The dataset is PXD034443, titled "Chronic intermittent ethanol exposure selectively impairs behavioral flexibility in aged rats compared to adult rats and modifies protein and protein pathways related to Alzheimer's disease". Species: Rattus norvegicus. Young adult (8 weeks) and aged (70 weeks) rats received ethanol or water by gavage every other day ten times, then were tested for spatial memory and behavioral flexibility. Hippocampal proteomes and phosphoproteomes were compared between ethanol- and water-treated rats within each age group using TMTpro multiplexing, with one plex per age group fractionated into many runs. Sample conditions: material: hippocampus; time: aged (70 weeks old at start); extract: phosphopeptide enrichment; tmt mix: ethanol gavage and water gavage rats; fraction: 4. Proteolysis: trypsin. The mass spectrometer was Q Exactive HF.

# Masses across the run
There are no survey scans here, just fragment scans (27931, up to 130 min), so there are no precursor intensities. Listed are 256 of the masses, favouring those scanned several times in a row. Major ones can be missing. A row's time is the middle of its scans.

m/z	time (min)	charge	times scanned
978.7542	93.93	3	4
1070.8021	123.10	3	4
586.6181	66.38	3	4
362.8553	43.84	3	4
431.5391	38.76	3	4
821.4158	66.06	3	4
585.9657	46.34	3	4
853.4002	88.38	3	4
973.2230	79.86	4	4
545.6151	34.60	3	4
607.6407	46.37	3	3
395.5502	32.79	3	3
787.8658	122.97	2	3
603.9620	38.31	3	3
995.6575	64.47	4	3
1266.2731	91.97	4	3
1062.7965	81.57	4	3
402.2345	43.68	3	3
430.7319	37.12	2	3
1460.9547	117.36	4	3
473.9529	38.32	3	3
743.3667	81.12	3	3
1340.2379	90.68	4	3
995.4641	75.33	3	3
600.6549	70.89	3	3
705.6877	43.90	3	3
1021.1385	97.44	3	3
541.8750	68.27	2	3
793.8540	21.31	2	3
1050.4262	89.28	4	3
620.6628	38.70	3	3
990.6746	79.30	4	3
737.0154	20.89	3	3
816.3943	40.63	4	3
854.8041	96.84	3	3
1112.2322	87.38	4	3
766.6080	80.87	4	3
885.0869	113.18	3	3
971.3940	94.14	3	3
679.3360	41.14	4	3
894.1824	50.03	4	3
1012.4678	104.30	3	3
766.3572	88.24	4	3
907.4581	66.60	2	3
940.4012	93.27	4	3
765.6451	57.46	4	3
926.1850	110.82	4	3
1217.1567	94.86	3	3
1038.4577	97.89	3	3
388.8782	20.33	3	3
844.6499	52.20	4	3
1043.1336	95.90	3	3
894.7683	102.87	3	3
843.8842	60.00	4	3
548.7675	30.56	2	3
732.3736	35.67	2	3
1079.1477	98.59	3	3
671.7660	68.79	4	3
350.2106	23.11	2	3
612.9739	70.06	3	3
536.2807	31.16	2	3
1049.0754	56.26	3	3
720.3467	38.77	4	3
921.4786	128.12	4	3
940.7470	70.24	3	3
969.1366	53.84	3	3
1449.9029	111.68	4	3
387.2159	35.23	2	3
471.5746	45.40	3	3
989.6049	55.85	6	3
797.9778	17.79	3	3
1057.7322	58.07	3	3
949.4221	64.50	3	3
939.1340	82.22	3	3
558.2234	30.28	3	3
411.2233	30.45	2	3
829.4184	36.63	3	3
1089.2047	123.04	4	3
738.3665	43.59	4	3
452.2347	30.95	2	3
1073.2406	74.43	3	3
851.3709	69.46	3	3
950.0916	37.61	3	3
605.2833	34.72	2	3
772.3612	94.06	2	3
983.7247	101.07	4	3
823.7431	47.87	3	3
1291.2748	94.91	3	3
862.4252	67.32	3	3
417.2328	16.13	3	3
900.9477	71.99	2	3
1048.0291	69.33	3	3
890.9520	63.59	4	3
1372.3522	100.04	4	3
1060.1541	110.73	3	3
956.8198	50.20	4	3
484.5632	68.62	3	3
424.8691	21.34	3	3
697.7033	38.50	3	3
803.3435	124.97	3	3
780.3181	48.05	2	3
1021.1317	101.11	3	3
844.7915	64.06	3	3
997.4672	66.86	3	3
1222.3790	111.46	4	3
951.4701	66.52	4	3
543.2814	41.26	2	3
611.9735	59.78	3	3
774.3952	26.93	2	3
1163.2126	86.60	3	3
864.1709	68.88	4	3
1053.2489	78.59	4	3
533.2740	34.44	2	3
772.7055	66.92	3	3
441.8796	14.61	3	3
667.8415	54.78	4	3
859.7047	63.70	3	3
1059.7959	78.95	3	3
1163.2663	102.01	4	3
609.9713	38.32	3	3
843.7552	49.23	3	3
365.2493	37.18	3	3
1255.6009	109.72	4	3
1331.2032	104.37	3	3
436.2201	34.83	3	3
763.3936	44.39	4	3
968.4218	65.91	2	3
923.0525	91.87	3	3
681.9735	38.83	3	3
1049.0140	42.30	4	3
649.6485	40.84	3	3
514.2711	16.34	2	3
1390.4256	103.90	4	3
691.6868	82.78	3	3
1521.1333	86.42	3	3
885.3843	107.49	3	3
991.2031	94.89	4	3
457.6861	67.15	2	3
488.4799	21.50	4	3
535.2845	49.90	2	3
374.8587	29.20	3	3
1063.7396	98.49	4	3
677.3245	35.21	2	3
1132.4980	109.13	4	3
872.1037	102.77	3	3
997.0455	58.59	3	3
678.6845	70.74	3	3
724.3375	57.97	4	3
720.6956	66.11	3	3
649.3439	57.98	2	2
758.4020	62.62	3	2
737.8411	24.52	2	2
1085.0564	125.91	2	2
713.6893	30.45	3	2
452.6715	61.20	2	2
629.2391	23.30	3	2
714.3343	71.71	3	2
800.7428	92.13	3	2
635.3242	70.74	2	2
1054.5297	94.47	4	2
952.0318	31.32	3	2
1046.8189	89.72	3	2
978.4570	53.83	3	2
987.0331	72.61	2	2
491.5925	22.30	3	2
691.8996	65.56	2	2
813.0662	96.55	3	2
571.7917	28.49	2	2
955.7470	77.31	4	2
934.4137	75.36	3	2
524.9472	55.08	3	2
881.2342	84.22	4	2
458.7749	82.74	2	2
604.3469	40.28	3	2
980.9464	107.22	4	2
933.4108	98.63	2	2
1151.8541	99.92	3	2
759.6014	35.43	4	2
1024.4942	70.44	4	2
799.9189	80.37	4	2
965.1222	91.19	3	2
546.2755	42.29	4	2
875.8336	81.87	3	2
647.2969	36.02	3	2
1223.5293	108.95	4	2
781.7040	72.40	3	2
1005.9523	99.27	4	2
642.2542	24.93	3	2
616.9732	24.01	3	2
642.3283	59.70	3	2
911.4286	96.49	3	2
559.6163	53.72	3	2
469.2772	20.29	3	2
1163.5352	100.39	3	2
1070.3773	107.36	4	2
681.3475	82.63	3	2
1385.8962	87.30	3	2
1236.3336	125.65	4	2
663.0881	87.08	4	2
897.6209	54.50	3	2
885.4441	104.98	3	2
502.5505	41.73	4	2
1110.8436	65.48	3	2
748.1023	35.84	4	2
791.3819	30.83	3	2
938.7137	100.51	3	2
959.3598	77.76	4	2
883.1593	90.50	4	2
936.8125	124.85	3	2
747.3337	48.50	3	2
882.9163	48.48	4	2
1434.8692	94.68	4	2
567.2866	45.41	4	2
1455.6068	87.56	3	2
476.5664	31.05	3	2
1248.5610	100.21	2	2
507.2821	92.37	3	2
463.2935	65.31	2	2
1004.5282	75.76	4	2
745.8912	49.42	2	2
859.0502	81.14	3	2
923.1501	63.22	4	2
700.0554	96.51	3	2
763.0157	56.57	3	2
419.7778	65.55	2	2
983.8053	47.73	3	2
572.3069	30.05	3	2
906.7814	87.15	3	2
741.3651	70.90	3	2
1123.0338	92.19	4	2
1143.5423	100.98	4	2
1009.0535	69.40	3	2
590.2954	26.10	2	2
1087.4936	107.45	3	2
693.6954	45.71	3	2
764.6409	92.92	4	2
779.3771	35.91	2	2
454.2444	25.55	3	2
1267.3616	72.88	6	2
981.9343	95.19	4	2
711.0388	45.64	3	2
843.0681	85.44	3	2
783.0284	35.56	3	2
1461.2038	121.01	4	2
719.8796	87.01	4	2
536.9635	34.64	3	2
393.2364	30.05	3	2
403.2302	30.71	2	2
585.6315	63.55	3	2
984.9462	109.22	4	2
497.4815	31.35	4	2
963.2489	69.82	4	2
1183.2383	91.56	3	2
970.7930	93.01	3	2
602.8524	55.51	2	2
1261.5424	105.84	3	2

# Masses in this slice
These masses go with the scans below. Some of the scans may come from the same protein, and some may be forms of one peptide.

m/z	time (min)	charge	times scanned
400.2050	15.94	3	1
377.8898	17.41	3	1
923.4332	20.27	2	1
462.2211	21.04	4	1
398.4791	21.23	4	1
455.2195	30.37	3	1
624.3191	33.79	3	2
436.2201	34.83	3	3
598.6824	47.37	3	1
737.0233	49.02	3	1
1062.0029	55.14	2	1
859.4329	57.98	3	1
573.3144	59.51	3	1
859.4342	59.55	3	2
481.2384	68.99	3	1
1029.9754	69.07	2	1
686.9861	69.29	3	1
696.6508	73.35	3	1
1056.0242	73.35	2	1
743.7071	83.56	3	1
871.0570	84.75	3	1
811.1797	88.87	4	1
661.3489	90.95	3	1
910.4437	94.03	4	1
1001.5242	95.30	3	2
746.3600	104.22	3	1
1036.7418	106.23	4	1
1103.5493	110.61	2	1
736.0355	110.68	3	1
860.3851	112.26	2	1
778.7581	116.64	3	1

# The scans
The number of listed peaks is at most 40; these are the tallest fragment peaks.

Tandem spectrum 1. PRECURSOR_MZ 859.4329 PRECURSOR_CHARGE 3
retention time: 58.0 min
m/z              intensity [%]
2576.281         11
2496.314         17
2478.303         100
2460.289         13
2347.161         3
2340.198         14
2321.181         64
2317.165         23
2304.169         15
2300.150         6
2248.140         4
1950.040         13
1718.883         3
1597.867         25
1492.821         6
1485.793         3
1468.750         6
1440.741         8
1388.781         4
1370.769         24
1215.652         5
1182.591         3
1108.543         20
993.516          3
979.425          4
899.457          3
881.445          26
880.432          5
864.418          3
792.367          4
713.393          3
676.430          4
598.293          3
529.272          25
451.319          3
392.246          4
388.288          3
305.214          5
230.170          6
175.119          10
Assigned peaks: y1 +R = 175.119, y4 +PQE = 529.272, y8 = 979.425, y10 +GK[TMTpro] = 1468.750, b1 +[TMTpro]-S = 392.246, b6 = 880.432, b7 +L = 993.516, b8 +D = 1108.543, b10 +GK[TMTpro] = 1597.867, y5-H3PO4 = 598.293, y8-H3PO4 = 881.445, y10-H3PO4 = 1370.769, y11-H3PO4 = 1485.793, b14-H3PO4 = 1950.040, p = 2576.281, tag ion = 305.214
Interpretation: [TMTpro]-SGSSQELDGK[TMTpro]PSVS[Phospho]PQER, good, 85%
From: Serine/arginine repetitive matrix 2 (Srrm2, A0A8I6A2Y2)

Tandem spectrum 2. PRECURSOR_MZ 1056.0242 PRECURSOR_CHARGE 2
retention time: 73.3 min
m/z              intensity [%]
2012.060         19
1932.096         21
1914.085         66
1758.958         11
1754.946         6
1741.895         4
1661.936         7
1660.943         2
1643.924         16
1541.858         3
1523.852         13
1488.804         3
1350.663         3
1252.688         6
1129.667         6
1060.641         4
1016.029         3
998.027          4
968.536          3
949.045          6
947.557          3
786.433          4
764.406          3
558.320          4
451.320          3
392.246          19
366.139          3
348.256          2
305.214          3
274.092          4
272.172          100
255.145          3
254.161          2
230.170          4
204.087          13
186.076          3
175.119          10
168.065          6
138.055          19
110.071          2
Assigned peaks: y1 +R = 175.119, y2 +P = 272.172, y5 +QK[TMTpro]D = 947.557, y6 +I = 1060.641, y2-H2O = 254.161, y2-NH3 = 255.145, y7-H3PO4 = 1129.667, y11-H3PO4 = 1541.858, b3-H3PO4 = 558.320, b5-H3PO4 = 786.433, b10-H3PO4 = 1741.895, tag ion = 305.214
Interpretation: [TMTpro]-S[Phospho]PSIDS[Phospho]IQK[TMTpro]DPR, fair, 65%; or [TMTpro]-SPS[Phospho]IDS[Phospho]IQK[TMTpro]DPR, speculative, 35%
The fragments leave the site open.
From: Plakophilin 4 (Pkp4, F1M2K6)

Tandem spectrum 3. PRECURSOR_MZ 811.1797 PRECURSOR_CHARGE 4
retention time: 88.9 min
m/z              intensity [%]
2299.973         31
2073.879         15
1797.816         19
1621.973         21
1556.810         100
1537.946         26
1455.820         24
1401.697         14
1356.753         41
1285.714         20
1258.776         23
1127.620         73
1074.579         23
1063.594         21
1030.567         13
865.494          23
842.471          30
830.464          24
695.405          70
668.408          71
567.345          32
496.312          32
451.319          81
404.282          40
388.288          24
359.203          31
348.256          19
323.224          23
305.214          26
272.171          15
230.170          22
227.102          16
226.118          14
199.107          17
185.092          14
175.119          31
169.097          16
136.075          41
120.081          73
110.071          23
Assigned peaks: y1 +R = 175.119, y3 +PS = 359.203, y6 +PVL = 668.408, y9 +SFQ = 1030.567, y10 +P = 1127.620, b7 = 1285.714, b8 +A = 1356.753, b9 +V = 1455.820, b5-H3PO4++ = 496.312, b8-H3PO4 = 1258.776, imm(F) = 120.081, tag ion = 305.214
Interpretation: [TMTpro]-GAK[TMTpro]GS[Phospho]PVAVGNSGAGTDPSFQPVLPSR, good, 90%
From: AT hook, DNA binding motif, containing 1 (Ahdc1, D4A5R3)

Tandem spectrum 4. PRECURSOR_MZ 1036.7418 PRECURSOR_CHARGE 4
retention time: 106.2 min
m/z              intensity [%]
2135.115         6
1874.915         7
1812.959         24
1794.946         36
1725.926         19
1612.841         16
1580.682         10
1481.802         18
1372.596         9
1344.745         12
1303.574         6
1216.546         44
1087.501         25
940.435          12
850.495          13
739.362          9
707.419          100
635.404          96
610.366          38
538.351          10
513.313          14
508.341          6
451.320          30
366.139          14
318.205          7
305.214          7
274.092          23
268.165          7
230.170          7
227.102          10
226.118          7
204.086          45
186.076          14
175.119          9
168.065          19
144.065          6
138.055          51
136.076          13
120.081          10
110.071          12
Assigned peaks: y1 +K[TMTpro] = 451.320, y2 +S = 538.351, y3 +P = 635.404, y3++ = 318.205, y5 +SQ = 850.495, b4 = 739.362, b6 +SN = 940.435, b7 +F = 1087.501, b8 +E = 1216.546, b9 +S = 1303.574, b10-H3PO4 = 1372.596, PAV internal = 268.165, imm(F) = 120.081, tag ion = 305.214
Interpretation: [TMTpro]-EM[Oxidation]SASNFESS[Phospho]PEIEESPAVLSTLDQSQSQPSK[TMTpro], speculative, 30%; or [TMTpro]-EM[Oxidation]SASNFESSPEIEES[Phospho]PAVLSTLDQSQSQPSK[TMTpro], speculative, 30%; or [TMTpro]-EM[Oxidation]SASNFESSPEIEESPAVLSTLDQS[Phospho]QSQPSK[TMTpro], speculative, 15%; or [TMTpro]-EM[Oxidation]SASNFESSPEIEESPAVLS[Phospho]TLDQSQSQPSK[TMTpro], speculative, 5%
The fragments leave the site open.
From: Serine/arginine repetitive matrix 2 (Srrm2, A0A8I6A2Y2)

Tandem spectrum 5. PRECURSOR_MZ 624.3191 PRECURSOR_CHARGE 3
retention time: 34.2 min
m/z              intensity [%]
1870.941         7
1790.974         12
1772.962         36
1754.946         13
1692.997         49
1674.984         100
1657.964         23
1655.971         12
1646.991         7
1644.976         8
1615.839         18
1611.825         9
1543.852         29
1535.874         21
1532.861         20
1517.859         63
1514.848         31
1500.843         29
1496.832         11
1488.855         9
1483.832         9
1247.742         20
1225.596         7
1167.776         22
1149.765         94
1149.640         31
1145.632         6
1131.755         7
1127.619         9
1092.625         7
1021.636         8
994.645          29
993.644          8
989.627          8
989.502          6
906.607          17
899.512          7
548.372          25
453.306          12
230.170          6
Assigned peaks: y2 +PK[TMTpro] = 548.372, b8-H3PO4 = 1225.596, p = 1870.941
Interpretation: [TMTpro]-RGSRS[Phospho]S[Phospho]VEPK[TMTpro], speculative, 25%; or [TMTpro]-RGS[Phospho]RS[Phospho]SVEPK[TMTpro], speculative, 20%; or [TMTpro]-RGS[Phospho]RSS[Phospho]VEPK[TMTpro], speculative, 15%
The fragments leave the site open.
From: Serine/arginine repetitive matrix 2 (Srrm2, A0A8I6A2Y2), if the peptide is right

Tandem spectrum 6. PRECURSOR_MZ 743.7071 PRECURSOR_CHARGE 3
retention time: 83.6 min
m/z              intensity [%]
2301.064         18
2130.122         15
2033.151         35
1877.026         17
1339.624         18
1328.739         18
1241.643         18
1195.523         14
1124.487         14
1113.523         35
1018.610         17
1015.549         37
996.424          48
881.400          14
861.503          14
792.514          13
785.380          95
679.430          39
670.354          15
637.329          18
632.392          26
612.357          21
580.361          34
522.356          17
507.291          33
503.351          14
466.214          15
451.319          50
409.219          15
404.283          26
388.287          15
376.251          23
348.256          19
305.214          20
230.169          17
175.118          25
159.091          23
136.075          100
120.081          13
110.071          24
Assigned peaks: y1 +K[TMTpro] = 451.319, y2 +E = 580.361, y3 +V = 679.430, y4 +I = 792.514, y6 +PE = 1018.610, b5++ = 466.214, b7-H3PO4 = 1113.523, b9-H3PO4 = 1339.624, tag ion = 305.214
Interpretation: [TMTpro]-RS[Phospho]SSELS[Phospho]PEIVEK[TMTpro], speculative, 35%; or [TMTpro]-RSSS[Phospho]ELS[Phospho]PEIVEK[TMTpro], speculative, 30%; or [TMTpro]-RSS[Phospho]SELS[Phospho]PEIVEK[TMTpro], speculative, 30%
The fragments leave the site open.
From: Serine/arginine repetitive matrix 2 (Srrm2, A0A8I6A2Y2)

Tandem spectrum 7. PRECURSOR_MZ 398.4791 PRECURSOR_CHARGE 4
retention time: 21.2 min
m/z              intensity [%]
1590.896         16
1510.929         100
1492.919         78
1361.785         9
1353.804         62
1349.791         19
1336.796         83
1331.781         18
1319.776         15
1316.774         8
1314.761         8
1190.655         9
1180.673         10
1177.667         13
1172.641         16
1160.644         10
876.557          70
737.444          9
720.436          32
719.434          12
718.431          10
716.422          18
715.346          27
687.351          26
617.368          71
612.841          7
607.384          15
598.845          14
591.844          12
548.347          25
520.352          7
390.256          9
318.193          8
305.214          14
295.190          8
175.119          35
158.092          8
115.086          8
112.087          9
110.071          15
Assigned peaks: y1 +R = 175.119, y4++ +ATK[TMTpro] = 390.256, y5 +P = 876.557, b2 +[TMTpro]-SR = 548.347, b3 +S[Phospho] = 715.346, y1-NH3 = 158.092, b3-H3PO4 = 617.368, a2 = 520.352, a3 = 687.351, p = 1590.896, imm(R-NH3) = 112.087, tag ion = 305.214
Interpretation: [TMTpro]-SRS[Phospho]PATK[TMTpro]R, firm, 98%
From: Serine/arginine repetitive matrix 2 (Srrm2, A0A8I6A2Y2)

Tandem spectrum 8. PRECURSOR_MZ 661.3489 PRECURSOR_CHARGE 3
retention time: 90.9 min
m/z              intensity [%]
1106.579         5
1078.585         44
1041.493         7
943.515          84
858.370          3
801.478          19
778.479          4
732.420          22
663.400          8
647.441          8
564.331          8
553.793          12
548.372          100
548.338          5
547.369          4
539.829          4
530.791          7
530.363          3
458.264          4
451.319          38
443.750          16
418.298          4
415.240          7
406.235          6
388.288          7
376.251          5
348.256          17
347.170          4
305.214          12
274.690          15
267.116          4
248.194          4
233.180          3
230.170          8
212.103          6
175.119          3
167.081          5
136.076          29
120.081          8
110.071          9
Assigned peaks: y1 +K[TMTpro] = 451.319, y2 +P = 548.372, y2++ = 274.690, y3 +V = 647.441, y4 +M = 778.479, b1 +[TMTpro]-A = 376.251, b3 +ST = 564.331, b4 +V = 663.400, b8 = 1041.493, y2-H2O = 530.363, b5-H3PO4 = 732.420, b8-H3PO4 = 943.515, b9-H3PO4 = 1106.579, a1 = 348.256, PGG internal = 212.103, imm(Y) = 136.076, tag ion = 305.214
Interpretation: [TMTpro]-ASTVS[Phospho]PGGYMVPK[TMTpro], firm, 99%
From: AT hook, DNA binding motif, containing 1 (Ahdc1, D4A5R3)

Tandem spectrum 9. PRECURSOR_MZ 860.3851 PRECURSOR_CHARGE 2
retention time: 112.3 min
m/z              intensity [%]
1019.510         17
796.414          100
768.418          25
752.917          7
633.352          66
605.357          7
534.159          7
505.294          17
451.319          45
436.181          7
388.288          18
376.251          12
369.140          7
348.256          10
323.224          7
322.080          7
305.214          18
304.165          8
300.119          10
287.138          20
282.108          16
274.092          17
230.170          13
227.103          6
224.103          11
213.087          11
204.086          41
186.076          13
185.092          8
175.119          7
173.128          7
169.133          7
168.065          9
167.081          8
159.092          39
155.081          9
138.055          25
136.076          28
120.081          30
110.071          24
Assigned peaks: y2 +WV = 304.165, b1 +[TMTpro]-A = 376.251, b2 +E = 505.294, b3 +Q = 633.352, b4 +Y = 796.414, b7-H3PO4 = 1019.510, a1 = 348.256, a3 = 605.357, a4 = 768.418, PG internal = 155.081, PD-CO internal = 185.092, PD internal = 213.087, PDS-H2O internal = 282.108, PDS internal = 300.119, PGS[Phospho] internal = 322.080, PGS[Phospho]PD internal = 534.159, imm(Y) = 136.076, imm(W) = 159.092, tag ion = 305.214
Interpretation: [TMTpro]-AEQYPGS[Phospho]PDSWV, good, 95%; or [TMTpro]-AEQYPGSPDS[Phospho]WV, speculative, 5%
The fragments leave the site open.
From: Plakophilin 4 (Pkp4, F1M2K6)

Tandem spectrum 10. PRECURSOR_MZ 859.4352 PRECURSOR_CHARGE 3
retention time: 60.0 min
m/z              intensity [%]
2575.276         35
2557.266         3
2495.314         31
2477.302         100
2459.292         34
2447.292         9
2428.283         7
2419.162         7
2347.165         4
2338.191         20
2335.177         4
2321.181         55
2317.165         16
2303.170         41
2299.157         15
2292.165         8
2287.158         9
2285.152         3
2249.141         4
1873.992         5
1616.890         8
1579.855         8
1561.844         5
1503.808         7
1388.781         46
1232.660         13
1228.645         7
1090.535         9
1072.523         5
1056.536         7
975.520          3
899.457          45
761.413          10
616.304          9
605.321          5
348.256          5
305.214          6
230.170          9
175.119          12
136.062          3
Assigned peaks: y1 +R = 175.119, y5 = 616.304, y8 +PSV = 899.457, y10 +GK[TMTpro] = 1388.781, y11 +D = 1503.808, y12 +L = 1616.890, y14 +QE = 1873.992, b4-H3PO4 = 605.321, b8-H3PO4 = 1090.535, b10-H3PO4 = 1579.855, tag ion = 305.214
Interpretation: [TMTpro]-S[Phospho]GSSQELDGK[TMTpro]PSVSPQER, tentative, 50%; or [TMTpro]-SGSS[Phospho]QELDGK[TMTpro]PSVSPQER, speculative, 25%; or [TMTpro]-SGS[Phospho]SQELDGK[TMTpro]PSVSPQER, speculative, 10%
The fragments leave the site open.
From: Serine/arginine repetitive matrix 2 (Srrm2, A0A8I6A2Y2)

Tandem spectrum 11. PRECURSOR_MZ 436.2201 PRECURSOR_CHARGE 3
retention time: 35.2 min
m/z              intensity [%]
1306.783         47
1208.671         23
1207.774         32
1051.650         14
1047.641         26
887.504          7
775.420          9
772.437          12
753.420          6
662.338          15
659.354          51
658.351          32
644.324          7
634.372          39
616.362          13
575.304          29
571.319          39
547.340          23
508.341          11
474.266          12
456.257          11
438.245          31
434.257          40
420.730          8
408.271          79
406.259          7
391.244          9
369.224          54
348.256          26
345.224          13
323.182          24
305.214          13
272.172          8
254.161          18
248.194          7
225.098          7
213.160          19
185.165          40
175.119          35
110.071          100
Assigned peaks: y1 +R = 175.119, y2 +P = 272.172, y3 +P = 369.224, y5+++ +HS[Phospho] = 225.098, b1 +[TMTpro]-E = 434.257, b2 +L = 547.340, b3 +S = 634.372, y2-H2O = 254.161, y4-H3PO4 = 438.245, y5-H3PO4 = 575.304, y6-H3PO4 = 662.338, y7-H3PO4 = 775.420, b3-H2O = 616.362, b4-H2O = 753.420, b5-H3PO4++ = 420.730, a1 = 406.259, imm(H) = 110.071, tag ion = 305.214
Interpretation: [TMTpro]-ELSHS[Phospho]PPR, firm, 98%
From: Serine/arginine repetitive matrix 2 (Srrm2, A0A8I6A2Y2)

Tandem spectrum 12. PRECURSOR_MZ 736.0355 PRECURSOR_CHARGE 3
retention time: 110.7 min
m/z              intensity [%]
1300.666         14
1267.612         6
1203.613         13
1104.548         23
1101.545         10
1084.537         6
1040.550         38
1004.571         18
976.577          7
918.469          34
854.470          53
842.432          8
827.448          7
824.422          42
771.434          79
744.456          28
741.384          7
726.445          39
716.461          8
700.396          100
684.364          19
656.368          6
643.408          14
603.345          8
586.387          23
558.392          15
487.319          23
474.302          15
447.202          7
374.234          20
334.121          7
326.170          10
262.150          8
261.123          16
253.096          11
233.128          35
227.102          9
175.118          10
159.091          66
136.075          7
Assigned peaks: y1 +R = 175.118, y2 +S = 262.150, y4 +VI = 474.302, y5 +E = 603.345, y6 +P = 700.396, y7 +A = 771.434, y8 +M[Oxidation] = 918.469, y9 +W = 1104.548, y10 +Y = 1267.612, b3 +[TMTpro]-S[Phospho]LV = 684.364, b4 +G = 741.384, b5 +T = 842.432, y8-CH4SO = 854.470, y9-CH4SO = 1040.550, y10-CH4SO = 1203.613, y11-CH4SO = 1300.666, b2-H3PO4 = 487.319, b3-H3PO4 = 586.387, b4-H3PO4 = 643.408, b5-H3PO4 = 744.456, b5-H2O = 824.422, b7-H3PO4 = 1004.571, b7-H2O = 1084.537, a3 = 656.368, PE internal = 227.102, PY-CO internal = 233.128, PY internal = 261.123, PEV internal = 326.170, WM[Oxidation] internal = 334.121, PYW internal = 447.202, imm(Y) = 136.075, imm(W) = 159.091
Interpretation: [TMTpro]-S[Phospho]LVGTPYWM[Oxidation]APEVISR, firm, 99%
From: Serine/threonine-protein kinase PAK 5 (Pak5, D4A280)

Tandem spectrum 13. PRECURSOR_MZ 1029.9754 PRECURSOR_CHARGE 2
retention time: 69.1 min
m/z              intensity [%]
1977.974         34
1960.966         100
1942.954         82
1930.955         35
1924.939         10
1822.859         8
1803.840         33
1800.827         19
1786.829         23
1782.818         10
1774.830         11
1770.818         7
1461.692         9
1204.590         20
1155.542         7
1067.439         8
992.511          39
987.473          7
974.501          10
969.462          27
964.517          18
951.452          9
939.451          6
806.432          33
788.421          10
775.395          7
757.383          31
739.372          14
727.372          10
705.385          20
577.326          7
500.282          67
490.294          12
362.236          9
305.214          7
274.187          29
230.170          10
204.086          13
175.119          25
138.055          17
Assigned peaks: y1 +R = 175.119, y2 +V = 274.187, y4 +PE = 500.282, y9 = 1067.439, b1 +[TMTpro]-G = 362.236, b2 +Q = 490.294, b3 +S = 577.326, b4 +Q = 705.385, b5 +T = 806.432, b6 +W = 992.511, b8 +PD = 1204.590, y7-H3PO4 = 757.383, y9-H3PO4 = 969.462, y10-H3PO4 = 1155.542, b5-H2O = 788.421, b6-H2O = 974.501, b11-H3PO4 = 1461.692, a6 = 964.517, tag ion = 305.214
Interpretation: [TMTpro]-GQSQTWPDTSS[Phospho]PEVR, good, 85%; or [TMTpro]-GQSQTWPDTS[Phospho]SPEVR, speculative, 10%
The fragments leave the site open.
From: Serine/arginine repetitive matrix 2 (Srrm2, A0A8I6A2Y2)

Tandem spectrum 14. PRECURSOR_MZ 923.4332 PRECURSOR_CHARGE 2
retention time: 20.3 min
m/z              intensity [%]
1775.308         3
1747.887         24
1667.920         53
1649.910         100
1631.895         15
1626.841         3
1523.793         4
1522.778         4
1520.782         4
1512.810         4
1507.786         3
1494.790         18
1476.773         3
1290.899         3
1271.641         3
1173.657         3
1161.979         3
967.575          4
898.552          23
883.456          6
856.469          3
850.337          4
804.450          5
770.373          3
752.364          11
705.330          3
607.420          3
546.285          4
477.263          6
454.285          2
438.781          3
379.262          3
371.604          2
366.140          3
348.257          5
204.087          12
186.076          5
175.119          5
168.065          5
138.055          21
Assigned peaks: y1 +R = 175.119, y2 +K[TMTpro] = 607.420, y5 +PGH = 898.552, b2 +[TMTpro]-GD = 477.263, y6-H3PO4 = 967.575, y8-H3PO4 = 1271.641, b3-H3PO4 = 546.285, b5-H3PO4 = 850.337
Interpretation: [TMTpro]-GDS[Phospho]HS[Phospho]PGHK[TMTpro]R, good, 90%
From: Serine/arginine repetitive matrix 2 (Srrm2, A0A8I6A2Y2)

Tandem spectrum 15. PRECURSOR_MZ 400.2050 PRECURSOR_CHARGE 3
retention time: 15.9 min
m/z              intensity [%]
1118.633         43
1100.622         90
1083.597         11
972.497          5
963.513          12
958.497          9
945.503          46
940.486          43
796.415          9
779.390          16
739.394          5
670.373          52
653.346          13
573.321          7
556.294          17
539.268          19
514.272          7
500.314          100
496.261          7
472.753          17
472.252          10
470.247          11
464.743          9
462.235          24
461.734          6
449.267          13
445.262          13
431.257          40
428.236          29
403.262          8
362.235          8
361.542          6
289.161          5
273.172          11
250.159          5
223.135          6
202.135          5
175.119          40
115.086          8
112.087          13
Assigned peaks: y1 +R = 175.119, y4 +GGR = 445.262, y4++ = 223.135, y5 +Q = 573.321, y6 +P = 670.373, b1 +[TMTpro]-G = 362.235, y4-NH3 = 428.236, y5-NH3 = 556.294, y6-NH3 = 653.346, y7-H3PO4 = 739.394, b2-H3PO4 = 431.257, PQGGR internal = 496.261, imm(R-NH3) = 112.087
Interpretation: [TMTpro]-GS[Phospho]PQGGRR, firm, 99%
From: Capping protein regulator and myosin 1 linker 1 (Carmil1, A0A8I6A2B1)

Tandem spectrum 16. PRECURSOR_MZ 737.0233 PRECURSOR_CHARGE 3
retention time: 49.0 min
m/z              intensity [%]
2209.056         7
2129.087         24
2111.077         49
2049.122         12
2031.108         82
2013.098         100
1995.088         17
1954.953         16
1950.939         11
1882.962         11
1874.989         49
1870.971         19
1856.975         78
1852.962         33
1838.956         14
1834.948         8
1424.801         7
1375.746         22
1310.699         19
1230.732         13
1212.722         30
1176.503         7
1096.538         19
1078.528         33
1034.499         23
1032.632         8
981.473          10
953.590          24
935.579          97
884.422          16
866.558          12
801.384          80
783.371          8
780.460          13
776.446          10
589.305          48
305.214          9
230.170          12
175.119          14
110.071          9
Assigned peaks: y1 +R = 175.119, y6 = 589.305, y8 +PD = 801.384, y11 +PPT[Phospho] = 1176.503, b2 +[TMTpro]-K[TMTpro]E = 866.558, y8-H2O = 783.371, y9-H3PO4 = 884.422, y10-H3PO4 = 981.473, y11-H3PO4 = 1078.528, b3-H3PO4 = 935.579, b4-H3PO4 = 1032.632, b6-H3PO4 = 1310.699, p = 2209.056, tag ion = 305.214
Interpretation: [TMTpro]-K[TMTpro]ES[Phospho]PPT[Phospho]PDQGAASR, firm, 99%
From: Serine/threonine-protein kinase PAK 5 (Pak5, D4A280)

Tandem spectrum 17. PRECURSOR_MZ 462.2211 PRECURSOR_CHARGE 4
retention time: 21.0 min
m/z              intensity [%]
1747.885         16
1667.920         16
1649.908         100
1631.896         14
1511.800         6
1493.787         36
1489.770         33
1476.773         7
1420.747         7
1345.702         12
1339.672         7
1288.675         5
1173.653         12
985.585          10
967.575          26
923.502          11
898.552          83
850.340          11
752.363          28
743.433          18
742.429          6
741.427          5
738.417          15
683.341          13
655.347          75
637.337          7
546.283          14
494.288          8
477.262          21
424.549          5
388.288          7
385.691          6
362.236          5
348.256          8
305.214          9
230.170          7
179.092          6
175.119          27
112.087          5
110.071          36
The same neutral mass as scan 14, in a different charge state. Recurring here: that scan's b2, y1 and y5.
Assigned peaks: y1 +R = 175.119, y5 = 898.552, b1 +[TMTpro]-G = 362.236, b2 +D = 477.262, y6-H3PO4 = 967.575, b3-H3PO4 = 546.283, b4-H3PO4 = 683.341, b5-H3PO4 = 850.340, imm(H) = 110.071, imm(R-NH3) = 112.087, tag ion = 305.214
Interpretation: [TMTpro]-GDS[Phospho]HS[Phospho]PGHK[TMTpro]R, firm, 99%
From: Serine/arginine repetitive matrix 2 (Srrm2, A0A8I6A2Y2)

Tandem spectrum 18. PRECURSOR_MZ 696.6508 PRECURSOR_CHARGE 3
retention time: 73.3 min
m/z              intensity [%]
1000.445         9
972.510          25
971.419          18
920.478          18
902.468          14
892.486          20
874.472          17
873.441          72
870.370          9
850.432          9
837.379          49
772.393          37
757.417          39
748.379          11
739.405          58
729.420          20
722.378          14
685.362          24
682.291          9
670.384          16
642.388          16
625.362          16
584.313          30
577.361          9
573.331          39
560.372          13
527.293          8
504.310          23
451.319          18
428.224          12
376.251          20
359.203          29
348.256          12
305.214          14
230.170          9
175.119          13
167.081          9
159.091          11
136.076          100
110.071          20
Assigned peaks: y1 +R = 175.119, y3 +PS = 359.203, y6 +GVS[Phospho] = 682.291, y8 +ST = 870.370, y9 +T = 971.419, b1 +[TMTpro]-A = 376.251, b2 +Q = 504.310, y4-H3PO4 = 428.224, y5-H3PO4 = 527.293, y6-H3PO4 = 584.313, y7-H3PO4 = 685.362, y8-H3PO4 = 772.393, y9-H3PO4 = 873.441, y10-H3PO4 = 972.510, b3-H3PO4 = 573.331, b4-H3PO4 = 670.384, b5-H3PO4 = 757.417, b5-H2O = 837.379, b6-H3PO4 = 920.478, b6-H2O = 1000.445, a1 = 348.256, imm(Y) = 136.076, tag ion = 305.214
Interpretation: [TMTpro]-AQS[Phospho]PSYVTSTGVS[Phospho]PSR, firm, 98%
From: Plakophilin 4 (Pkp4, F1M2K6)

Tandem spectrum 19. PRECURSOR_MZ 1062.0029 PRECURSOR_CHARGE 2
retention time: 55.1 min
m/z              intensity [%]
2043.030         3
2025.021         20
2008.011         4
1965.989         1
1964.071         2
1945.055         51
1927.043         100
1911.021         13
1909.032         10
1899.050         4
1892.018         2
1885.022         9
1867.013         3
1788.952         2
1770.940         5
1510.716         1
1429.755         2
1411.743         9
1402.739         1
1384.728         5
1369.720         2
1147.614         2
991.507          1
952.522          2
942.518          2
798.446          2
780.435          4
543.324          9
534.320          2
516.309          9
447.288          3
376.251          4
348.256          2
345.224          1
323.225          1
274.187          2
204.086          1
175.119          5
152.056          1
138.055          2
Assigned peaks: y1 +R = 175.119, y2 +V = 274.187, y3 +A = 345.224, y5 +PT = 543.324, b1 +[TMTpro]-A = 376.251, b2 +A = 447.288, y8-H3PO4 = 780.435, y13-H3PO4 = 1411.743, b3-H3PO4 = 516.309, b7-H3PO4 = 991.507, b8-H3PO4 = 1147.614, a1 = 348.256
Interpretation: [TMTpro]-AAS[Phospho]PYSQRPAS[Phospho]PTAVR, good, 85%; or [TMTpro]-AAS[Phospho]PYSQRPASPT[Phospho]AVR, speculative, 5%; or [TMTpro]-AASPYS[Phospho]QRPAS[Phospho]PTAVR, speculative, 5%
The fragments leave the site open.
From: Plakophilin 4 (Pkp4, F1M2K6)

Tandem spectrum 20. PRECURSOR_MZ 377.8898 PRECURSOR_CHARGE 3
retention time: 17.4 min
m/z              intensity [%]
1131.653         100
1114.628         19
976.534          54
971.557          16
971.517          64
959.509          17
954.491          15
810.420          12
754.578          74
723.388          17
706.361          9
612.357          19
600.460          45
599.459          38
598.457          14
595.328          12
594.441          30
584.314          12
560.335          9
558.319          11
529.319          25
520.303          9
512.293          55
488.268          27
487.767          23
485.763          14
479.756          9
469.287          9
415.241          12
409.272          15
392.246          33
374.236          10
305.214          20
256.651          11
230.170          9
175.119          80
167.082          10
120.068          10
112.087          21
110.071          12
Assigned peaks: y1 +R = 175.119, y4 +PTR = 529.319, y5 +T[Dehydrated] = 612.357, b1 +[TMTpro]-S = 392.246, b2 +Q = 520.303, y3-NH3 = 415.241, y4-NH3 = 512.293, y4-NH3++ = 256.651, y5-NH3 = 595.328, y6-NH3 = 723.388, p = 1131.653, imm(R-NH3) = 112.087, tag ion = 305.214
Interpretation: [TMTpro]-SQT[Dehydrated]PTRR, good, 90%
From: Serine/arginine repetitive matrix 2 (Srrm2, A0A8I6A2Y2)

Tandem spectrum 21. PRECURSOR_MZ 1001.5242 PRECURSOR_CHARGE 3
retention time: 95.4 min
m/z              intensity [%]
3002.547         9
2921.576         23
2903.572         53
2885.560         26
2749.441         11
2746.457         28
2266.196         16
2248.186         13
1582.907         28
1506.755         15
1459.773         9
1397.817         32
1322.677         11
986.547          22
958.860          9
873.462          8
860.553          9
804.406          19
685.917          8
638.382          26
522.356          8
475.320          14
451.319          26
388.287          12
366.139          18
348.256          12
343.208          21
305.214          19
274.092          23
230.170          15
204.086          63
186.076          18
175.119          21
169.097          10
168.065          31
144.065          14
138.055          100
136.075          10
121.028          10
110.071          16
Assigned peaks: y1 +R = 175.119, y3 +PA = 343.208, b2 +[TMTpro]-GL = 475.320, b3 +Y = 638.382, b10 = 1582.907, y12-H3PO4 = 1322.677, y14-H3PO4 = 1506.755, p = 3002.547, imm(Y) = 136.075, tag ion = 305.214
Interpretation: [TMTpro]-GLYPGSSK[TMTpro]PSPIYISSYSS[Phospho]PAR, tentative, 50%; or [TMTpro]-GLYPGSSK[TMTpro]PSPIYIS[Phospho]SYSSPAR, speculative, 15%; or [TMTpro]-GLYPGSSK[TMTpro]PSPIYISS[Phospho]YSSPAR, speculative, 15%; or [TMTpro]-GLYPGSSK[TMTpro]PSPIYISSYS[Phospho]SPAR, speculative, 10%
The fragments leave the site open.
From: Plakophilin 4 (Pkp4, F1M2K6)

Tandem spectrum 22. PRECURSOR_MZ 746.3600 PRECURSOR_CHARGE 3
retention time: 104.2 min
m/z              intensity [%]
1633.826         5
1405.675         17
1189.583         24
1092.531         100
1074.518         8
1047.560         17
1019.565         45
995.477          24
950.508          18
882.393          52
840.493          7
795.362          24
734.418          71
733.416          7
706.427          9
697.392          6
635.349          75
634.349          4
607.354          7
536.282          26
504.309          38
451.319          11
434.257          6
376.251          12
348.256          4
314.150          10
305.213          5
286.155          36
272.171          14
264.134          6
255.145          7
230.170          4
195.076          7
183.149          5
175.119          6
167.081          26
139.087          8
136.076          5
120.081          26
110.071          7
Assigned peaks: y1 +R = 175.119, y2 +P = 272.171, y4 +TY = 536.282, y7 +GSD = 795.362, y8 +S = 882.393, y9 +L = 995.477, y10 +P = 1092.531, y11 +P = 1189.583, b1 +[TMTpro]-A = 376.251, b2 +Q = 504.309, b3 +M = 635.349, b4 +V = 734.418, y2-NH3 = 255.145, y10-H2O = 1074.518, y13-H3PO4 = 1405.675, b6-H3PO4 = 950.508, b7-H3PO4 = 1047.560, a1 = 348.256, a3 = 607.354, a4 = 706.427, imm(F) = 120.081, imm(Y) = 136.076, tag ion = 305.213
Interpretation: [TMTpro]-AQMVFS[Phospho]PPLSGSDTYPR, firm, 99%
From: Serine/threonine-protein kinase PAK 5 (Pak5, D4A280)

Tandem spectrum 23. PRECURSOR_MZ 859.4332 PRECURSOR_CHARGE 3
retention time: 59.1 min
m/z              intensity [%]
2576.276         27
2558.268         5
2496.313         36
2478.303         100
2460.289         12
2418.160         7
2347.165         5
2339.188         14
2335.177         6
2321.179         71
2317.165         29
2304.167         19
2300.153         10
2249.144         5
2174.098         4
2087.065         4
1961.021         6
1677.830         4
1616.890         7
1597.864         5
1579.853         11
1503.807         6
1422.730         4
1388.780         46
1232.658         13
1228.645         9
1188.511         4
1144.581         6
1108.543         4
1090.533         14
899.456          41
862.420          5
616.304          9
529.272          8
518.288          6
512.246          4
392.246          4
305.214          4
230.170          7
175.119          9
The same precursor as scan 1. A modification may sit on another residue here, which would move the fragments between the two sites. Recurring here: scan 1's b1, y1 and y4.
Assigned peaks: y1 +R = 175.119, y4 +PQE = 529.272, y5 +S = 616.304, y8 +PSV = 899.456, y10 +GK[TMTpro] = 1388.780, y11 +D = 1503.807, y12 +L = 1616.890, b1 +[TMTpro]-S = 392.246, b8 = 1188.511, b10 +GK[TMTpro] = 1677.830, y4-NH3 = 512.246, y17-H3PO4 = 2087.065, b3-H3PO4 = 518.288, b6-H3PO4 = 862.420, b8-H3PO4 = 1090.533, b10-H3PO4 = 1579.853, p = 2576.276, tag ion = 305.214
Interpretation: [TMTpro]-SGS[Phospho]SQELDGK[TMTpro]PSVSPQER, fair, 75%; or [TMTpro]-SGSS[Phospho]QELDGK[TMTpro]PSVSPQER, speculative, 15%; or [TMTpro]-S[Phospho]GSSQELDGK[TMTpro]PSVSPQER, speculative, 5%
The fragments leave the site open.
From: Serine/arginine repetitive matrix 2 (Srrm2, A0A8I6A2Y2)

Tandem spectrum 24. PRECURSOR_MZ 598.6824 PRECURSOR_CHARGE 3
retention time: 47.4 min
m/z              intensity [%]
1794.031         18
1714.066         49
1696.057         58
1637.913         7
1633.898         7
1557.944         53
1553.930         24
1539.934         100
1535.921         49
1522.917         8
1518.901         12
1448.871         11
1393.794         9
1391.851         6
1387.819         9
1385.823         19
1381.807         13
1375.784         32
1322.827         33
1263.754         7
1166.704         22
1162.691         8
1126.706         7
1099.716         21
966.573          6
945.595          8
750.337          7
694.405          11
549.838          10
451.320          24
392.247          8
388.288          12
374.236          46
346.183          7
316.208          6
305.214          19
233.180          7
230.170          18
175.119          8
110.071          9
Assigned peaks: y1 +K[TMTpro] = 451.320, y3 +QD = 694.405, y4 +K[TMTpro] = 1126.706, y6 +PV = 1322.827, p = 1794.031, tag ion = 305.214
Interpretation: [TMTpro]-S[Phospho]PVK[TMTpro]QDK[TMTpro], good, 90%
From: Serine/arginine repetitive matrix 2 (Srrm2, A0A8I6A2Y2)

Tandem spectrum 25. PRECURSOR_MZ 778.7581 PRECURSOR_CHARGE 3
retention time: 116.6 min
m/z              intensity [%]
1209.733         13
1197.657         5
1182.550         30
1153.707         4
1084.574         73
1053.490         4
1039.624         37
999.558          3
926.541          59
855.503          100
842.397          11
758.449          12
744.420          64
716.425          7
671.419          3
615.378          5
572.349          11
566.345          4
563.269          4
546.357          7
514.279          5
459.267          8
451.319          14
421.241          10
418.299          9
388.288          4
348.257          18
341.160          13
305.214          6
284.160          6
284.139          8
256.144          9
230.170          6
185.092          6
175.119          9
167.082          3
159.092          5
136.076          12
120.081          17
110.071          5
Assigned peaks: y1 +R = 175.119, y5 = 459.267, y6 +L = 572.349, y7 +V = 671.419, y8 +S = 758.449, y9 +P = 855.503, y10 +A = 926.541, y11 +I = 1039.624, y13 +GL = 1209.733, b1 +[TMTpro]-L = 418.299, b2 +Q = 546.357, b4 +S[Phospho]E = 842.397, b7 +PWG = 1182.550, b3-H3PO4 = 615.378, b4-H3PO4 = 744.420, b7-H3PO4 = 1084.574, b8-H3PO4 = 1197.657, PS-H2O internal = 167.082, PS internal = 185.092, PW-CO internal = 256.144, PW internal = 284.139, PSV internal = 284.160, PWG internal = 341.160, imm(W) = 159.092, tag ion = 305.214
Interpretation: [TMTpro]-LQS[Phospho]EPWGLIAPSVLAAAAR, firm, 99%
From: RCG25748 (Ankrd34c, A6I206)

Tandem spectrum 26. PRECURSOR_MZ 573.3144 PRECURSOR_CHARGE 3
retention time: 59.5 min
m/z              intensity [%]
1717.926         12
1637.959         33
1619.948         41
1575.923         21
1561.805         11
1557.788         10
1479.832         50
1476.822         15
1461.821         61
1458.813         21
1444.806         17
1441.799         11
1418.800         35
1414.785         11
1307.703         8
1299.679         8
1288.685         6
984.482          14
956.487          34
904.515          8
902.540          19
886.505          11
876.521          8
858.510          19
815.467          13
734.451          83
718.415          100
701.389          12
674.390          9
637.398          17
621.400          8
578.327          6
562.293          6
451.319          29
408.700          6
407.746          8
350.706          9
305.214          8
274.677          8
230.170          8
Assigned peaks: y1 +K[TMTpro] = 451.319, y2 +W = 637.398, y3 +P = 734.451, y5 +PA = 902.540, b2++ +[TMTpro]-SR = 274.677, b4++ +TS[Phospho] = 408.700, b6 +PA = 984.482, b4-H3PO4 = 718.415, b5-H3PO4 = 815.467, b6-H3PO4 = 886.505, a3 = 621.400, a6 = 956.487, p = 1717.926, tag ion = 305.214
Interpretation: [TMTpro]-SRTS[Phospho]PAPWK[TMTpro], good, 85%; or [TMTpro]-SRT[Phospho]SPAPWK[TMTpro], speculative, 10%
The fragments leave the site open.
From: Serine/arginine repetitive matrix 2 (Srrm2, A0A8I6A2Y2)

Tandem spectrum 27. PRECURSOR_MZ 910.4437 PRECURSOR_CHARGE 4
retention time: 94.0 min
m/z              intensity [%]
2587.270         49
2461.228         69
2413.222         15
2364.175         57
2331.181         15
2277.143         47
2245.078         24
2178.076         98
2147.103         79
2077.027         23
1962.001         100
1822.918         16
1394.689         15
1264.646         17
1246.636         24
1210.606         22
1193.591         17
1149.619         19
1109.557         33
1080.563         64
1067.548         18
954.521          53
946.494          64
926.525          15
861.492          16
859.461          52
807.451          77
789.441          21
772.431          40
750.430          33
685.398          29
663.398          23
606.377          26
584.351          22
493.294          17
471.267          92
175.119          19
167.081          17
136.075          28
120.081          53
Assigned peaks: y1 +R = 175.119, y4 +PAQ = 471.267, y5 +L = 584.351, y6 +T = 685.398, y7 +S = 772.431, y8 +S = 859.461, y9 +S = 946.494, y10 +Y = 1109.557, y11 +T = 1210.606, y13 +PS = 1394.689, y18 = 1962.001, y19 +D = 2077.027, y20 +T = 2178.076, y21 +V = 2277.143, y22 +S = 2364.175, y23 +P = 2461.228, b2 +[TMTpro]-TS = 493.294, b3 +L = 606.377, b4 +G = 663.398, b5 +S = 750.430, b6 +G = 807.451, b7 +F = 954.521, b19 = 2245.078, y25-H3PO4 = 2587.270, b6-H2O = 789.441, b9-H3PO4 = 1080.563, b11-H3PO4 = 1264.646, b16-H3PO4 = 1822.918, b19-H3PO4 = 2147.103, b21-H3PO4 = 2331.181, a7 = 926.525, imm(F) = 120.081, imm(Y) = 136.075
Interpretation: [TMTpro]-TSLGSGFGS[Phospho]PSVTDSRPLNPSTYSSSTLPAQR, firm, 98%
From: Plakophilin 4 (Pkp4, F1M2K6)

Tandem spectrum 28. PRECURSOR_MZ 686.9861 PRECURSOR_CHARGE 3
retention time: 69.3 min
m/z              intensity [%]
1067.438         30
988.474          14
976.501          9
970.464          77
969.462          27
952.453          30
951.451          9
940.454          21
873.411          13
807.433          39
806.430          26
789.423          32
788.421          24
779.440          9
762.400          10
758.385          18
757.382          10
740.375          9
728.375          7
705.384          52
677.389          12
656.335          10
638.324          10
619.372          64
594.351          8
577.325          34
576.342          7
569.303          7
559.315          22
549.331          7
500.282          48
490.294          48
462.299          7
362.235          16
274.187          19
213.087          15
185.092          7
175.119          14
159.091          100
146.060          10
The same neutral mass as scan 13, at another charge and at about the same time. Recurring here: scan 13's b2, b3, b4, b5, y1, y2, y4 and y9.
Assigned peaks: y1 +R = 175.119, y2 +V = 274.187, y4 +PE = 500.282, y9 = 1067.438, b1 +[TMTpro]-G = 362.235, b2 +Q = 490.294, b3 +S = 577.325, b4 +Q = 705.384, b5 +T = 806.430, y5-H3PO4 = 569.303, y6-H3PO4 = 656.335, y7-H3PO4 = 757.382, y9-H3PO4 = 969.462, b3-H2O = 559.315, b5-H2O = 788.421, a2 = 462.299, a3 = 549.331, a4 = 677.389, PD-CO internal = 185.092, PD internal = 213.087, imm(W) = 159.091
Interpretation: [TMTpro]-GQSQTWPDTSS[Phospho]PEVR, good, 90%; or [TMTpro]-GQSQTWPDTS[Phospho]SPEVR, speculative, 5%
The fragments leave the site open.
From: Serine/arginine repetitive matrix 2 (Srrm2, A0A8I6A2Y2)

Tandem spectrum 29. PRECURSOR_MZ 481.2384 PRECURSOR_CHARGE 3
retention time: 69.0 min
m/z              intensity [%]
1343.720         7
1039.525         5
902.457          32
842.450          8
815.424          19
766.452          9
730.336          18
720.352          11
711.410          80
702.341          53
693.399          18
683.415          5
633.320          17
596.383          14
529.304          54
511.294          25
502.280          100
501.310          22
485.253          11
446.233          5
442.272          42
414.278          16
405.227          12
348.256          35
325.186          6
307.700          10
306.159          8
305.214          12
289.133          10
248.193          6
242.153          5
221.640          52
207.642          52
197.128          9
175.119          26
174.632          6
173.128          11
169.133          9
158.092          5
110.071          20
Assigned peaks: y1 +R = 175.119, y2 +M = 306.159, y3 +V = 405.227, y4 +P = 502.280, y5 +M = 633.320, b1 +[TMTpro]-H = 442.272, b1++ = 221.640, b2 +S = 529.304, y1-NH3 = 158.092, y2-NH3 = 289.133, y4-NH3 = 485.253, y6-H3PO4 = 702.341, y7-H3PO4 = 815.424, y8-H3PO4 = 902.457, b2-H2O = 511.294, b4-H3PO4 = 711.410, b5-H3PO4 = 842.450, a1 = 414.278, a2 = 501.310, PV-CO internal = 169.133, PV internal = 197.128, imm(H) = 110.071, tag ion = 305.214
Interpretation: [TMTpro]-HSIS[Phospho]MPVMR, firm, 99%
From: Tumor protein D54 (Tpd52l2, Q6PCT3)

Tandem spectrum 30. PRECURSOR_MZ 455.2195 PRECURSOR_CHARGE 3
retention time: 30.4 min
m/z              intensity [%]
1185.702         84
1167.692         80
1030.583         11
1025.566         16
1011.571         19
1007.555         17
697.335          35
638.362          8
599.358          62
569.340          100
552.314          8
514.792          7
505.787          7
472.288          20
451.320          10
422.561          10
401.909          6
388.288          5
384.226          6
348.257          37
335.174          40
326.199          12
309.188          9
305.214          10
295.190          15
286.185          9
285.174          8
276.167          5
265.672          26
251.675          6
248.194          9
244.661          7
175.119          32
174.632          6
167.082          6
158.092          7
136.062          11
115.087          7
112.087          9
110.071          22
Assigned peaks: y1 +R = 175.119, y2 +T = 276.167, y4 +PV = 472.288, y5 +P = 569.340, y5++ = 285.174, y1-NH3 = 158.092, y5-NH3 = 552.314, y6-H3PO4 = 638.362, b2-H3PO4++ = 265.672, b3-H3PO4 = 697.335, p-H3PO4+++ = 422.561, imm(R-NH3) = 112.087, tag ion = 305.214
Interpretation: [TMTpro]-S[Phospho]RS[Phospho]PPVTR, firm, 99%
From: Serine/arginine repetitive matrix 2 (Srrm2, A0A8I6A2Y2)

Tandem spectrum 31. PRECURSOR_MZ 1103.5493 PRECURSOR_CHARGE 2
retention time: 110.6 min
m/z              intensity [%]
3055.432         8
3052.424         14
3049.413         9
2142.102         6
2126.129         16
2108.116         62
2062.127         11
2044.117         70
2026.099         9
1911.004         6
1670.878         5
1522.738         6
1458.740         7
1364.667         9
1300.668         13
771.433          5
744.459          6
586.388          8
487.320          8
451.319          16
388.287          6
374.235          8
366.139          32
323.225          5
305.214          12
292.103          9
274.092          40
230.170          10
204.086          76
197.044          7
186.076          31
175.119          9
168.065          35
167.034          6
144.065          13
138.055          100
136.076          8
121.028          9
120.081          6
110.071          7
Assigned peaks: y1 +R = 175.119, y7 = 771.433, y11 = 1364.667, y13 +GT = 1522.738, y11-CH4SO = 1300.668, y13-CH4SO = 1458.740, b2-H3PO4 = 487.320, b3-H3PO4 = 586.388, b5-H3PO4 = 744.459, imm(Y) = 136.076, tag ion = 305.214
Interpretation: [TMTpro]-S[Phospho]LVGTPYWM[Oxidation]APEVISR, good, 90%
From: Serine/threonine-protein kinase PAK 5 (Pak5, D4A280)

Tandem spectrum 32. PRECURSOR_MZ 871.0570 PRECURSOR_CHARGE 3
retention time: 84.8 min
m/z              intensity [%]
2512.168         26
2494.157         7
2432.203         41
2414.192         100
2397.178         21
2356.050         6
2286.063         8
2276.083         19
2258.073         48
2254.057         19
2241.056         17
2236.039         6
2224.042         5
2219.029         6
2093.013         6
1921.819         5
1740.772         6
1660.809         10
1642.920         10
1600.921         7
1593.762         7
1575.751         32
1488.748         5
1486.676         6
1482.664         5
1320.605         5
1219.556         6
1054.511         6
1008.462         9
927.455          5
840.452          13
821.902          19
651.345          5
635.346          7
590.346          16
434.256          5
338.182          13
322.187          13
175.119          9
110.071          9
Assigned peaks: y1 +R = 175.119, y2 +F = 322.187, y5 +SLE = 651.345, y7 +FE = 927.455, b1 +[TMTpro]-E = 434.256, y13-H3PO4 = 1575.751, b5-H3PO4 = 840.452, imm(H) = 110.071
Interpretation: [TMTpro]-ELSHS[Phospho]PPRDNS[Phospho]FESLEFR, tentative, 60%; or [TMTpro]-ELS[Phospho]HSPPRDNS[Phospho]FESLEFR, speculative, 25%
The fragments leave the site open.
From: Serine/arginine repetitive matrix 2 (Srrm2, A0A8I6A2Y2)

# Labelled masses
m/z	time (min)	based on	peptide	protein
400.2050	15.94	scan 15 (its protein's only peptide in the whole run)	[TMTpro]-GS[Phospho]PQGGRR	Carmil1 (rests on one peptide)
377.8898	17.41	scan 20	[TMTpro]-SQT[Dehydrated]PTRR	Srrm2
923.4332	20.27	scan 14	[TMTpro]-GDS[Phospho]HS[Phospho]PGHK[TMTpro]R	Srrm2
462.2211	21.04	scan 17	[TMTpro]-GDS[Phospho]HS[Phospho]PGHK[TMTpro]R	Srrm2
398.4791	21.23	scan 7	[TMTpro]-SRS[Phospho]PATK[TMTpro]R	Srrm2
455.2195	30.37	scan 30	[TMTpro]-S[Phospho]RS[Phospho]PPVTR	Srrm2
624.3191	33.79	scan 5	[TMTpro]-RGSRS[Phospho]S[Phospho]VEPK[TMTpro] (only a guess)	Srrm2, if the peptide is right
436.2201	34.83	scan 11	[TMTpro]-ELSHS[Phospho]PPR	Srrm2
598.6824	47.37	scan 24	[TMTpro]-S[Phospho]PVK[TMTpro]QDK[TMTpro]	Srrm2
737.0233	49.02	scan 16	[TMTpro]-K[TMTpro]ES[Phospho]PPT[Phospho]PDQGAASR	Pak5
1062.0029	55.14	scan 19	[TMTpro]-AAS[Phospho]PYSQRPAS[Phospho]PTAVR (site uncertain)	Pkp4
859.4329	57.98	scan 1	[TMTpro]-SGSSQELDGK[TMTpro]PSVS[Phospho]PQER	Srrm2
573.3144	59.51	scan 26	[TMTpro]-SRTS[Phospho]PAPWK[TMTpro] (site uncertain)	Srrm2
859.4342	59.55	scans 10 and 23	[TMTpro]-SGS[Phospho]SQELDGK[TMTpro]PSVSPQER (site uncertain)	Srrm2
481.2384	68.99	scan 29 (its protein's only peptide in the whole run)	[TMTpro]-HSIS[Phospho]MPVMR	Tpd52l2 (rests on one peptide)
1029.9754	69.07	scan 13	[TMTpro]-GQSQTWPDTSS[Phospho]PEVR (site uncertain)	Srrm2
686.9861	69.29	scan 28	[TMTpro]-GQSQTWPDTSS[Phospho]PEVR (site uncertain)	Srrm2
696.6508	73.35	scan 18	[TMTpro]-AQS[Phospho]PSYVTSTGVS[Phospho]PSR	Pkp4
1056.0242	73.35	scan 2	[TMTpro]-S[Phospho]PSIDS[Phospho]IQK[TMTpro]DPR (site uncertain)	Pkp4
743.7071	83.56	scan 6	[TMTpro]-RS[Phospho]SSELS[Phospho]PEIVEK[TMTpro] (site uncertain)	Srrm2
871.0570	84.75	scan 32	[TMTpro]-ELSHS[Phospho]PPRDNS[Phospho]FESLEFR (site uncertain)	Srrm2
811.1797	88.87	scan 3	[TMTpro]-GAK[TMTpro]GS[Phospho]PVAVGNSGAGTDPSFQPVLPSR	Ahdc1
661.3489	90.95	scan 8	[TMTpro]-ASTVS[Phospho]PGGYMVPK[TMTpro]	Ahdc1
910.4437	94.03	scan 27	[TMTpro]-TSLGSGFGS[Phospho]PSVTDSRPLNPSTYSSSTLPAQR	Pkp4
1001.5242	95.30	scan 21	[TMTpro]-GLYPGSSK[TMTpro]PSPIYISSYSS[Phospho]PAR (site uncertain)	Pkp4
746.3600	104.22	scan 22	[TMTpro]-AQMVFS[Phospho]PPLSGSDTYPR	Pak5
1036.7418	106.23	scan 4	[TMTpro]-EM[Oxidation]SASNFESS[Phospho]PEIEESPAVLSTLDQSQSQPSK[TMTpro] (site uncertain)	Srrm2
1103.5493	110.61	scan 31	[TMTpro]-S[Phospho]LVGTPYWM[Oxidation]APEVISR	Pak5
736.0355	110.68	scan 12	[TMTpro]-S[Phospho]LVGTPYWM[Oxidation]APEVISR	Pak5
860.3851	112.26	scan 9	[TMTpro]-AEQYPGS[Phospho]PDSWV (site uncertain)	Pkp4
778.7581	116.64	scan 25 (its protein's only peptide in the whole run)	[TMTpro]-LQS[Phospho]EPWGLIAPSVLAAAAR	Ankrd34c (rests on one peptide)

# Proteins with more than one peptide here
- Scans 1, 4, 6, 7, 10, 11, 13, 14, 17, 20, 23, 24, 26, 28, 30 and 32: 12 peptides of Serine/arginine repetitive matrix 2 (Srrm2, A0A8I6A2Y2). These scans cover residues 481-488, 784-790, 1030-1044, 1079-1085, 1223-1254, 1276-1293, 1339-1351, 1498-1515, 1813-1821, 1916-1923 and 2680-2689 of its 2707 residues. Scan 5 may belong here too.
- Scans 2, 9, 18, 19, 21 and 27: 6 peptides of Plakophilin 4 (Pkp4, F1M2K6). These scans cover residues 174-189, 194-241, 465-476, 1037-1058 and 1135-1146 of its 1146 residues.
- Scans 3 and 8: 2 peptides of AT hook, DNA binding motif, containing 1 (Ahdc1, D4A5R3). These scans cover residues 887-913 and 1055-1067 of its 1592 residues.
- Scans 12, 16, 22 and 31: 3 peptides of Serine/threonine-protein kinase PAK 5 (Pak5, D4A280). These scans cover residues 102-115, 336-352 and 601-616 of its 718 residues.